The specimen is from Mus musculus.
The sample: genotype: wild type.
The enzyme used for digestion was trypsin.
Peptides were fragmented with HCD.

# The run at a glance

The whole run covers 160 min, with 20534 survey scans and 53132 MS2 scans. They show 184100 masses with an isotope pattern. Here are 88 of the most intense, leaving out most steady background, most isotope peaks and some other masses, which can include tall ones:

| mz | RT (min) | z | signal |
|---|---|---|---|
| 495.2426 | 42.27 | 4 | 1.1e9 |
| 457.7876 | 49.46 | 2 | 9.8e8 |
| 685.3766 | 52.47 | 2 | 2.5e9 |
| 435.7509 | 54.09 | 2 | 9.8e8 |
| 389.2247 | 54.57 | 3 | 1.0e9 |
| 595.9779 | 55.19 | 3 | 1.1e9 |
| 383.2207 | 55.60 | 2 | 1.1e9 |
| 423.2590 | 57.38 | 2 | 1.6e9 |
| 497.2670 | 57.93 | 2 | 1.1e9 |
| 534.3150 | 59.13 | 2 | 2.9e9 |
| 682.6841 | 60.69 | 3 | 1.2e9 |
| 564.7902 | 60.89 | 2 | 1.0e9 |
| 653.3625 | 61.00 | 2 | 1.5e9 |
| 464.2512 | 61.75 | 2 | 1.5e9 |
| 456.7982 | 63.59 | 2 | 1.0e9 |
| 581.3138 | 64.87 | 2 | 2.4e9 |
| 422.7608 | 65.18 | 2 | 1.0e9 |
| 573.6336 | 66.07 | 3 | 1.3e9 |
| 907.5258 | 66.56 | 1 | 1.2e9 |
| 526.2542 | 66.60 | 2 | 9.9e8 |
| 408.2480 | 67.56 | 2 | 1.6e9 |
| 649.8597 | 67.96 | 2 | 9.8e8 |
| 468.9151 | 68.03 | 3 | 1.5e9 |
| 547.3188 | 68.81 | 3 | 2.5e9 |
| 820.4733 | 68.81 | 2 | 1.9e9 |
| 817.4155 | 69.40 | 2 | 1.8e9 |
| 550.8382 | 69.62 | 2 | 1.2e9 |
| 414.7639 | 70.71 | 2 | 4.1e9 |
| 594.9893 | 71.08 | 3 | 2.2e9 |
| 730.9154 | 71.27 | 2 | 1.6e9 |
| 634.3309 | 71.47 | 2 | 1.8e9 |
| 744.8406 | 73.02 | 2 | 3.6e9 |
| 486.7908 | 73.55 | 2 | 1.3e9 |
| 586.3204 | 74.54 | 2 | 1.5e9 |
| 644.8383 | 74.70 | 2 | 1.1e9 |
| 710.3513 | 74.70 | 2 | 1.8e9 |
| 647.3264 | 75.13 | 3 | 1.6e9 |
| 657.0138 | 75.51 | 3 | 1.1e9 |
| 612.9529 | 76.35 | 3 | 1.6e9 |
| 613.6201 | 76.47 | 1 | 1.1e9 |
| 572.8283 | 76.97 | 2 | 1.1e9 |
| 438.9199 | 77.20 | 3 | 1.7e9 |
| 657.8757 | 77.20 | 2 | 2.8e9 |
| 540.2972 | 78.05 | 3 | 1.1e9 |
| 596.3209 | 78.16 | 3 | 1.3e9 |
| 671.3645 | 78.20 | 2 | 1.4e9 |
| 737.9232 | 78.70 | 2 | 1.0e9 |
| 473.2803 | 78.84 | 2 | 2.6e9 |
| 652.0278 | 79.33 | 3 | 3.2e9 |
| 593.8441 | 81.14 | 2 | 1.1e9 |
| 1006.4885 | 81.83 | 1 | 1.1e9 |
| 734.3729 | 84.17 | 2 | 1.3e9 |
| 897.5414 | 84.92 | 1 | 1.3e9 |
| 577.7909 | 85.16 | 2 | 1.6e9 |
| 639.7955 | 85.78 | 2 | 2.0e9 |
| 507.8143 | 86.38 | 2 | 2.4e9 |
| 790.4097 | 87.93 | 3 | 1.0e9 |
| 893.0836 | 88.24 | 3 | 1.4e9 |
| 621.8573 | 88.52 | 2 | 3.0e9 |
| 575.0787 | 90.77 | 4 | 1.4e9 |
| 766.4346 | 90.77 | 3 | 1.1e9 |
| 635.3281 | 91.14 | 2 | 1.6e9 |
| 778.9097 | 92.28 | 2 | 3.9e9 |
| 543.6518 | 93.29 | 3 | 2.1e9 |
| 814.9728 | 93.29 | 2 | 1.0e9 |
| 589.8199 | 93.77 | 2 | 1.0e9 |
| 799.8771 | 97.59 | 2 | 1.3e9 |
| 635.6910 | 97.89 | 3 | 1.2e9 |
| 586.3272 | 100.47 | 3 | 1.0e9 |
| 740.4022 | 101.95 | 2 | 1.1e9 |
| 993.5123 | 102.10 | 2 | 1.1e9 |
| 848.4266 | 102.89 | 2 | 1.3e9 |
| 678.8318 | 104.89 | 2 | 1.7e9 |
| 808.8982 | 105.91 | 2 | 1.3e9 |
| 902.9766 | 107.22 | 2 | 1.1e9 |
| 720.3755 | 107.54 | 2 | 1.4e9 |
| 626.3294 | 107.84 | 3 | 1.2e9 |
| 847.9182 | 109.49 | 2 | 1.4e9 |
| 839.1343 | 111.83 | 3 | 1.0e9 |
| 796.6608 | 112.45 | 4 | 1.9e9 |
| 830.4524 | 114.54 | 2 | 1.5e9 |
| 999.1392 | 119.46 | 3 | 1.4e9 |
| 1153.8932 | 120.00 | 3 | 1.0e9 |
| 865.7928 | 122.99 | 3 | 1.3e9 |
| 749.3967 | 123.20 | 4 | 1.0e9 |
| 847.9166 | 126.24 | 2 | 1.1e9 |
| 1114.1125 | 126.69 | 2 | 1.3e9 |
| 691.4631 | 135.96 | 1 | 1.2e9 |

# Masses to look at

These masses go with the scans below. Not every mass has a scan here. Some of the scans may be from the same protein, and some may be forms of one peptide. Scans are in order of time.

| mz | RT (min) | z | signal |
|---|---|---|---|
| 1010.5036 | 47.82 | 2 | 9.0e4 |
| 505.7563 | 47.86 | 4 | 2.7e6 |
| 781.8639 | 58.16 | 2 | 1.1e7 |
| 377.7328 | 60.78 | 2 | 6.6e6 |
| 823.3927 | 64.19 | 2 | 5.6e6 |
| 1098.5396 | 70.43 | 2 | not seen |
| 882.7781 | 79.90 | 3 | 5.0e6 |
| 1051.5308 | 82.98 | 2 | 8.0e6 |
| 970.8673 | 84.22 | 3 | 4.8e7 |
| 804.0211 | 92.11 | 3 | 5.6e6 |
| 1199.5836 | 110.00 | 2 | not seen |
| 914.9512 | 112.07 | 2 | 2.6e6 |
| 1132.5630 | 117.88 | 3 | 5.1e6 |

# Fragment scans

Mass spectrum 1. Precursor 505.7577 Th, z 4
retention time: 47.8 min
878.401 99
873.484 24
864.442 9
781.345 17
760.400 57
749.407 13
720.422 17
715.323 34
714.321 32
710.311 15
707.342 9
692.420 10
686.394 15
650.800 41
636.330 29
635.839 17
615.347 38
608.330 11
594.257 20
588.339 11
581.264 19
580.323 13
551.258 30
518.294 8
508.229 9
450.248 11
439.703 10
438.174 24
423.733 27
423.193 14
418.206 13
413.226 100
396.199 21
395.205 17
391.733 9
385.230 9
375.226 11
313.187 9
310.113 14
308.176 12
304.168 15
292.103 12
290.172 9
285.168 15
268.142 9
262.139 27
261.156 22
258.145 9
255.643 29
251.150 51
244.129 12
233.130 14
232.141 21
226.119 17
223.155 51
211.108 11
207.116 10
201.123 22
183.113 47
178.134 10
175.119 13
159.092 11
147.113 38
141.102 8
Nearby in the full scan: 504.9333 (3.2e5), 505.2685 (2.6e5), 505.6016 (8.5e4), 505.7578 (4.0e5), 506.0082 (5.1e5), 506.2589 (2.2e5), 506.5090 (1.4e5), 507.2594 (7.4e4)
Ranked matches:
1. QRQPPLLGDHPAEYGEGR - 0.99
Marked peaks:
175.119: y1+
207.116: b3++
232.141: y2+
255.643: b4++
268.142: b2-NH3+
285.168: b2+
304.168: b5++
310.113: internal GDH
385.230: a3+
396.199: b3-NH3+
413.226: b3+
418.206: y4+
439.703: y8++
508.229: y9++
581.264: y5+
594.257: y11++
650.800: y12++
692.420: a6+
707.342: y13++
710.311: y6+
720.422: b6+
781.345: y7+
878.401: y8+

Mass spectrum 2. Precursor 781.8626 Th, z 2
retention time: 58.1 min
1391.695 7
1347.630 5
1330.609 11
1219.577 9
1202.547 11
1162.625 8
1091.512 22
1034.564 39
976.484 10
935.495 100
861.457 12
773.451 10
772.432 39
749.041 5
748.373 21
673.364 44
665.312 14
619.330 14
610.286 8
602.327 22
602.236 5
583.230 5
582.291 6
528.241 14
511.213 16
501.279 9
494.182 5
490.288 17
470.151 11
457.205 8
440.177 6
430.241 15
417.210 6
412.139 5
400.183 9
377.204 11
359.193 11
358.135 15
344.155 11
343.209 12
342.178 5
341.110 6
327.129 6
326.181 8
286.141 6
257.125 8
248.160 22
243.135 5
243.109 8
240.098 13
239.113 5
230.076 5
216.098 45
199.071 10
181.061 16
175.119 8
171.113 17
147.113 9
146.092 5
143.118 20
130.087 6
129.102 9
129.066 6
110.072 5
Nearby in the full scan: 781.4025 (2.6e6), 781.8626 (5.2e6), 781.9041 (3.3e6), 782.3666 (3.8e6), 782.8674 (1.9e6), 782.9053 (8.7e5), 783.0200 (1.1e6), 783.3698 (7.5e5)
Ranked matches:
1. SQQQDDIEELETK - 0.99
Marked peaks:
129.102: y1-H2O+
130.087: y1-NH3+
147.113: y1+
199.071: b2-NH3+
216.098: b2+
248.160: y2+
327.129: b3-NH3+
344.155: b3+
359.193: y3-H2O+
377.204: y3+
490.288: y4+
610.286: y10++
619.330: y5+
665.312: y11-H2O++
748.373: y6+
861.457: y7+
976.484: y8+
1091.512: y9+
1202.547: y10-NH3+
1219.577: y10+
1330.609: y11-NH3+
1347.630: y11+

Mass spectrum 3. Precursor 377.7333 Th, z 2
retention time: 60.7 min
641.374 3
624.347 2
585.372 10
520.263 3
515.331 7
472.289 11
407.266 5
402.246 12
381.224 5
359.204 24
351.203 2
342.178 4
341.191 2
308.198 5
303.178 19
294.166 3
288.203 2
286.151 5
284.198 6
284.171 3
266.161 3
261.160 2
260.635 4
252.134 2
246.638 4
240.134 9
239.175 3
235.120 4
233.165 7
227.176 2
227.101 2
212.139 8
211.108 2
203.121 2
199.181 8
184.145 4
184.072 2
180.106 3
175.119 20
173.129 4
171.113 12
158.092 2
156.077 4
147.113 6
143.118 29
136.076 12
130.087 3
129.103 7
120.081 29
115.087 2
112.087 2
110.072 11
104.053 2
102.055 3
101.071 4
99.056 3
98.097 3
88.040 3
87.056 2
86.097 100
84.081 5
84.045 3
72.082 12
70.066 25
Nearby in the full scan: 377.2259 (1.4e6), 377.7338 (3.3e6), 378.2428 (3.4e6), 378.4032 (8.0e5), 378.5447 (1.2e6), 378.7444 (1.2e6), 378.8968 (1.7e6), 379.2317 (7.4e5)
Ranked matches:
1. APALAGVR - 0.85
Marked peaks:
70.066: P immonium
72.082: V immonium
86.097: L/I immonium
112.087: R-NH3 immonium
158.092: y1-NH3+
175.119: y1+
212.139: a3+
240.134: b3+
402.246: y4+
515.331: y5+

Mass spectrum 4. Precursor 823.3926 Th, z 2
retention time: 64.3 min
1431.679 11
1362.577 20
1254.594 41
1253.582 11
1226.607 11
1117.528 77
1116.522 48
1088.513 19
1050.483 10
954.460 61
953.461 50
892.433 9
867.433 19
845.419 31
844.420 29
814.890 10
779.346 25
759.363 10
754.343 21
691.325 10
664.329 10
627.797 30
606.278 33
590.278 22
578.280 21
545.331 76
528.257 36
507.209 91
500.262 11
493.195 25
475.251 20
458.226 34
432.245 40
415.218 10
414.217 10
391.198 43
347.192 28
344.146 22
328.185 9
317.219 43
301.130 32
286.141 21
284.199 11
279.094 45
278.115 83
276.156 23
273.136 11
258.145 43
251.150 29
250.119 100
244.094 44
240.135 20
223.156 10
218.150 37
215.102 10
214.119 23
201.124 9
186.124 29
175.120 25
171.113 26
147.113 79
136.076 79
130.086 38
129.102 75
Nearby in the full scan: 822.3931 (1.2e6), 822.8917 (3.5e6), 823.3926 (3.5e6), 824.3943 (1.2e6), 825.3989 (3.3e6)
Ranked matches:
1. VALAGTFHYYSC(+57.02)EK - 0.90
Marked peaks:
129.102: y1-H2O+
130.086: y1-NH3+
136.076: Y immonium
147.113: y1+
171.113: b2+
258.145: y2-H2O+
276.156: y2+
284.199: b3+
814.890: prec-NH3++
1362.577: y11+

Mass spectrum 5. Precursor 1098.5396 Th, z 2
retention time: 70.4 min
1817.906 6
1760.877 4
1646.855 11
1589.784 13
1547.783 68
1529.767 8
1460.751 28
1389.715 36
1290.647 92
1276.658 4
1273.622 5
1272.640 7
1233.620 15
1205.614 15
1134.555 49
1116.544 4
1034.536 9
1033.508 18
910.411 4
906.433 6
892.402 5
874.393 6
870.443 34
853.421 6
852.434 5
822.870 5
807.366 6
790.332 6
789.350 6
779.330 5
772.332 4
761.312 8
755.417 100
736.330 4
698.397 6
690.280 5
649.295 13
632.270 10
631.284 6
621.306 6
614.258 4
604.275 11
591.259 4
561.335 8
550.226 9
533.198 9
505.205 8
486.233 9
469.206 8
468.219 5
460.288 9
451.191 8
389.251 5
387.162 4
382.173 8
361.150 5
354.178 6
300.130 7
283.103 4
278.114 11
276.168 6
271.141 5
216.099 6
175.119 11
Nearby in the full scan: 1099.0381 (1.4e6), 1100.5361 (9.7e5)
Ranked matches:
1. QAALRSTGHSHSRAWC(+57.02)SQR - 0.90
Marked peaks:
175.119: y1+
271.141: b3+
736.330: y5+
789.350: y6-H2O+
790.332: y6-NH3+
807.366: y6+
1205.614: a12+
1233.620: b12+
1389.715: b13+
1460.751: b14+
1646.855: b15+

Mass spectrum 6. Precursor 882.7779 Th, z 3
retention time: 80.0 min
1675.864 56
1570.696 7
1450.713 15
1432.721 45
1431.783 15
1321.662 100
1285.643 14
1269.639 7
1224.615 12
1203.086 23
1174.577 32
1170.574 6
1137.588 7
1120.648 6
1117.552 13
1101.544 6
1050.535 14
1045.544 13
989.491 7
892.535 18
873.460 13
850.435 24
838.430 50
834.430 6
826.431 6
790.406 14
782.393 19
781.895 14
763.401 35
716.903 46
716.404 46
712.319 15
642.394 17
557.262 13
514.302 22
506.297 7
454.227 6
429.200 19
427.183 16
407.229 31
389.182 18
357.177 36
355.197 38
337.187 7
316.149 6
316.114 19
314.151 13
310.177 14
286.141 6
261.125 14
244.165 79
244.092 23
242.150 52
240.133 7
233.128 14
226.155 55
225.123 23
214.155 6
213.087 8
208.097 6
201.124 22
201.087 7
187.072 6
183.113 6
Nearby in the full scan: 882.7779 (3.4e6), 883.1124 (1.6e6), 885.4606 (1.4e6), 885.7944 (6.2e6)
Ranked matches:
1. LQDAELDSVPKEPSSTVNTEVYPK - 0.99
Marked peaks:
183.113: internal TV-H2O
187.072: internal DA
201.087: internal AE
201.124: internal TV
214.155: a2+
225.123: b2-NH3+
226.155: y2-H2O+
233.128: internal YP-CO
242.150: b2+
244.092: internal QD
244.165: y2+
261.125: internal YP
316.114: internal DAE
316.149: internal LDS
337.187: internal PKE-H2O
355.197: internal PKE
357.177: b3+
407.229: y3+
429.200: internal DAEL
506.297: y4+
557.262: b5+
838.430: y15++
850.435: y7+
1045.544: y19++
1050.535: y9+
1101.544: y20-NH3++
1137.588: y10+
1203.086: y22++
1224.615: y11+
1321.662: y12+
1432.721: y13-H2O+
1450.713: y13+
1675.864: y15+

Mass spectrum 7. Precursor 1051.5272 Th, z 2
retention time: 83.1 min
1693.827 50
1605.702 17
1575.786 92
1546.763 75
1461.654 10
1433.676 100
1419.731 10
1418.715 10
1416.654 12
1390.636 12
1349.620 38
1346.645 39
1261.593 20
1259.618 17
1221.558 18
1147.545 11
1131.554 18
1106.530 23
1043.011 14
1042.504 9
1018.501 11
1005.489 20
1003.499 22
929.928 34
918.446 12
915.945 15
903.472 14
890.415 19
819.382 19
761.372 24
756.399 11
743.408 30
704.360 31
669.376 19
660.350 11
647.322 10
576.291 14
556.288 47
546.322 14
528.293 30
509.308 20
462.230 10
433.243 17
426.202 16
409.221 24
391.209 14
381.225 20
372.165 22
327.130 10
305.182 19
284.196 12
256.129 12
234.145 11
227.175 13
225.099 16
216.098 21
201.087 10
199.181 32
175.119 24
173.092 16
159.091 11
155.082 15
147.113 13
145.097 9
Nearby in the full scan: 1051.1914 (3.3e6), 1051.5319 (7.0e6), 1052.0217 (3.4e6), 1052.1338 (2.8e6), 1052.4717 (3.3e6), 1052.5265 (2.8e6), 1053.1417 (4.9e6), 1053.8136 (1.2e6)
Ranked matches:
1. ALSHFLSSQQLENASWQR - 0.99
Marked peaks:
159.091: W immonium
175.119: y1+
216.098: internal SQ
225.099: internal SH
372.165: internal SHF
381.225: a4+
391.209: b4-H2O+
409.221: b4+
528.293: a5+
556.288: b5+
576.291: y4+
647.322: y5+
669.376: b6+
756.399: b7+
761.372: y6+
890.415: y7+
915.945: y15++
1003.499: y8+
1042.504: prec-H2O++
1043.011: prec-NH3++
1131.554: y9+
1259.618: y10+
1346.645: y11+
1416.654: y12-NH3+
1433.676: y12+
1546.763: y13+
1693.827: y14+
Probable co-eluting peptide: ATSQQFEAEAADEKDAAENEDGNWLQASK (3+, m/z 1051.80): y1+ 147.113, b2+ 173.092, y2+ 234.145, y3+ 305.182, y4+ 433.243, y5+ 546.322, y8+ 903.472, y9+ 1018.501, y10+ 1147.545, y13+ 1461.654

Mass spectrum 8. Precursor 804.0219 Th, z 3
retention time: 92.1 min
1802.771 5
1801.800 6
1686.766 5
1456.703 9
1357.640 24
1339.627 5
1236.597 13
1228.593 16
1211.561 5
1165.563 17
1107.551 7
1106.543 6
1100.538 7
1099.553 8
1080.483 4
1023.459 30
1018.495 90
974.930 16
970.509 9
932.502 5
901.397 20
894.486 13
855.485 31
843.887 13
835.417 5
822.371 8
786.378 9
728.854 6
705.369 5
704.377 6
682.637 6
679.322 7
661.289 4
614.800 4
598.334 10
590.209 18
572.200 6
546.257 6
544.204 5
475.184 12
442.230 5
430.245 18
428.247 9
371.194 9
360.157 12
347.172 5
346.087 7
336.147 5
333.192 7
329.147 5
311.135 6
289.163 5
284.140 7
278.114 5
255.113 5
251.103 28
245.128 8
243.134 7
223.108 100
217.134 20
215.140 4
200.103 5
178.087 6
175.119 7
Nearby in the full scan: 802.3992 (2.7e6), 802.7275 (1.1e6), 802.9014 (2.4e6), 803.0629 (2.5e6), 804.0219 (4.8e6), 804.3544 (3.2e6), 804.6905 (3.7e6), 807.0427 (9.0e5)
Ranked matches:
1. SYNPFDDDVEEEDTRPAPWK - 0.99
Marked peaks:
217.134: internal PF-CO
223.108: a2+
245.128: internal PF
251.103: b2+
278.114: internal YN
284.140: internal PW
333.192: y2+
346.087: internal DDD
360.157: internal PFD
428.247: y7++
430.245: y3+
475.184: internal PFDD
590.209: internal PFDDD
598.334: y5+
614.800: y10++
679.322: y11++
682.637: y17+++
728.854: y12++
786.378: y13++
843.887: y14++
855.485: y7+
901.397: y15++
970.509: y8+
974.930: y16++
1023.459: y17++
1080.483: y18++
1099.553: y9+
1211.561: y10-NH3+
1228.593: y10+
1339.627: y11-H2O+
1357.640: y11+
1456.703: y12+
1686.766: y14+
1801.800: y15+

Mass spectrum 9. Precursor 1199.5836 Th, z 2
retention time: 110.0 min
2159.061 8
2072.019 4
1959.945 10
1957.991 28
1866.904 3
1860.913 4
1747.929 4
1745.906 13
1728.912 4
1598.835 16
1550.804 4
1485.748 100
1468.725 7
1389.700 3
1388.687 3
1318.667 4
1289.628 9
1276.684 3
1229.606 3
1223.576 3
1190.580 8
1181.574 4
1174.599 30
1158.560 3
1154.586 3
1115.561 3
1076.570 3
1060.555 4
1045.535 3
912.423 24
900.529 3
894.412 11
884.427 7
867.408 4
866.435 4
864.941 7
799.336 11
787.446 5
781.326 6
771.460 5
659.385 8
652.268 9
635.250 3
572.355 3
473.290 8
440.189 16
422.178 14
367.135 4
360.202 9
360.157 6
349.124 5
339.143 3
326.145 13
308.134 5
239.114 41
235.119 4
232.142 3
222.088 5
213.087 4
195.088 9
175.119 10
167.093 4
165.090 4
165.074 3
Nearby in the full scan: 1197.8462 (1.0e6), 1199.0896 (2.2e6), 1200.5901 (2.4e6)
Ranked matches:
1. THSNPDFLPVDNC(+57.02)LQSVLGQR at M+1 - 0.99
Marked peaks:
175.119: y1+
213.087: internal PD
239.114: b2+
308.134: b3-H2O+
326.145: b3+
339.143: internal HSN
360.157: internal PDF
360.202: y3+
422.178: b4-H2O+
440.189: b4+
473.290: y4+
572.355: y5+
635.250: b6-NH3+
652.268: b6+
659.385: y6+
781.326: b7-H2O+
787.446: y7+
799.336: b7+
864.941: y15-NH3++
884.427: a8+
894.412: b8-H2O+
900.529: y8+
912.423: b8+
1060.555: y9+
1174.599: y10+
1190.580: prec-NH3++
1223.576: b11+
1289.628: y11+
1388.687: y12+
1389.700: y12+ 13C
1468.725: y13-NH3+
1485.748: y13+
1598.835: y14+
1745.906: y15+
1860.913: y16+
1957.991: y17+
2072.019: y18+
2159.061: y19+

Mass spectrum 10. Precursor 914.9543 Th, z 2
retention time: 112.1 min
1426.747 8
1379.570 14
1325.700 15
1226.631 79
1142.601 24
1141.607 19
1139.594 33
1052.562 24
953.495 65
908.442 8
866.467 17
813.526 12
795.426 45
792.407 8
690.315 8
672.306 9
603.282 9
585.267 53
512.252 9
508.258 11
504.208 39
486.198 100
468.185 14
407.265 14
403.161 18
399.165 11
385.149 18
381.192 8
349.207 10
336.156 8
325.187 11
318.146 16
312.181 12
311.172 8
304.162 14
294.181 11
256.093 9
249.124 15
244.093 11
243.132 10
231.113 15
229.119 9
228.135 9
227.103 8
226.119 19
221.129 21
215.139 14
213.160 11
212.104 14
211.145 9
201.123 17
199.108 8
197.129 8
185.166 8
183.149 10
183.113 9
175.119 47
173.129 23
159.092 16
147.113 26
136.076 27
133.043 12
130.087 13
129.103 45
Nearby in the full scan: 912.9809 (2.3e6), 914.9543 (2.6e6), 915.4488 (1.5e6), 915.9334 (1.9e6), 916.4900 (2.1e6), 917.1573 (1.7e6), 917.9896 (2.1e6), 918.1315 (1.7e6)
Ranked matches:
1. AN(-17.03)SFTVSSVSAPSWLHR - 0.70
Marked peaks:
159.092: W immonium
173.129: internal TV-CO
175.119: y1+
183.113: internal TV-H2O
201.123: internal TV
221.129: internal FT-CO
231.113: internal FT-H2O
249.124: internal FT
256.093: b3+
312.181: y2+
318.146: internal SFT-H2O
336.156: internal SFT
385.149: b4-H2O+
403.161: b4+
486.198: b5-H2O+
504.208: b5+
585.267: b6-H2O+
603.282: b6+
672.306: b7-H2O+
690.315: b7+
795.426: y6+
866.467: y7+
953.495: y8+
1052.562: y9+
1139.594: y10+
1226.631: y11+
1325.700: y12+
1426.747: y13+

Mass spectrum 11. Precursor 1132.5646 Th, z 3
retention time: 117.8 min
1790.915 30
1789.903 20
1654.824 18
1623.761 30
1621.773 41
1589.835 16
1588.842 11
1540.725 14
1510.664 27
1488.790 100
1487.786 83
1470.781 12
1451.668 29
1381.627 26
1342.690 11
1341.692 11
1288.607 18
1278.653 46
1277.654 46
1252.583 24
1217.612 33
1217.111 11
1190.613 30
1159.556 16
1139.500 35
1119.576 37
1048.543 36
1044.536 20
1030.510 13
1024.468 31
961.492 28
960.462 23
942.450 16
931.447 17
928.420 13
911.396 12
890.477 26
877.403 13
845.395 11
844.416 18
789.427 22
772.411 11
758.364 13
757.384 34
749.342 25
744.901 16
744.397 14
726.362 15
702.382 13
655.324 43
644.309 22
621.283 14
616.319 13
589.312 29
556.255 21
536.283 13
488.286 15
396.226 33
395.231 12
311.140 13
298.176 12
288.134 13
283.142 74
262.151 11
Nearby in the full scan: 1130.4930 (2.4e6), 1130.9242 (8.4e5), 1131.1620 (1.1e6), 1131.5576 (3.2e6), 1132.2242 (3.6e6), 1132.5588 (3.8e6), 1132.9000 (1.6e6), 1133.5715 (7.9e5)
Ranked matches:
1. FSAPGQLC(+57.02)VPMTSNLGGSTPISAASATSLGHFTK at M+3 - 0.90
Marked peaks:
283.142: internal PGQ
288.134: b3-H2O+
298.176: internal PIS
395.231: y3+
396.226: internal PGQL
556.255: internal PGQLC(+57.02)
589.312: y5+
644.309: internal PMTSNL
655.324: internal PGQLC(+57.02)V
702.382: y6+
744.397: y15++
744.901: y15++ 13C
772.411: y7-NH3+
789.427: y7+
890.477: y8+
942.450: b9-H2O+
960.462: b9+
961.492: y9+
1048.543: y10+
1119.576: y11+
1159.556: y24-H2O++
1190.613: y12+
1217.111: y25++
1217.612: y25++ 13C
1277.654: y13+
1278.653: y13+ 13C
1470.781: y15-NH3+
1487.786: y15+
1488.790: y15+ 13C
1588.842: y16+
1589.835: y16+ 13C
1623.761: b33++
1789.903: y19+
1790.915: y19+ 13C

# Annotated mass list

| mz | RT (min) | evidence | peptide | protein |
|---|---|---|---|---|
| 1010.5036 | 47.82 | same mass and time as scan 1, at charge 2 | QRQPPLLGDHPAEYGEGR | a variant or close relative of Hnrnpl |
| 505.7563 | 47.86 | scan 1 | QRQPPLLGDHPAEYGEGR | a variant or close relative of Hnrnpl |
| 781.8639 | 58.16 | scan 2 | SQQQDDIEELETK | Wnk1 |
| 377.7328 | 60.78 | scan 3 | APALAGVR | Trap1 |
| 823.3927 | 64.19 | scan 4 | VALAGTFHYYSC(+57.02)EK | Nsdhl |
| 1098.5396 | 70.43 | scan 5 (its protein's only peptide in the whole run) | QAALRSTGHSHSRAWC(+57.02)SQR | Ciita (rests on one peptide) |
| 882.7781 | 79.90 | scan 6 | LQDAELDSVPKEPSSTVNTEVYPK | Snap29 |
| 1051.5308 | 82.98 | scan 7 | ALSHFLSSQQLENASWQR | Llgl2 |
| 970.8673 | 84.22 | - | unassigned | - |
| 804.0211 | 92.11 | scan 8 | SYNPFDDDVEEEDTRPAPWK | Snap29 |
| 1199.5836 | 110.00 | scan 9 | THSNPDFLPVDNC(+57.02)LQSVLGQR at M+1 | Strip1 |
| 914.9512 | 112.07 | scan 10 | AN(-17.03)SFTVSSVSAPSWLHR (uncertain) | Hdlbp, if the peptide is right |
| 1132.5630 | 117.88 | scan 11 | FSAPGQLC(+57.02)VPMTSNLGGSTPISAASATSLGHFTK at M+3 | Wnk1 |

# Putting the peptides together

- Scans 2 and 11: 2 peptides of Serine/threonine-protein kinase WNK1 (Wnk1, P83741). These scans cover residues 198-210 and 2280-2313 of its 2377 residues.
- Scans 6 and 8: 2 peptides of Synaptosomal-associated protein 29 (Snap29, Q9ERB0). These scans cover residues 7-26 and 170-193 of its 260 residues.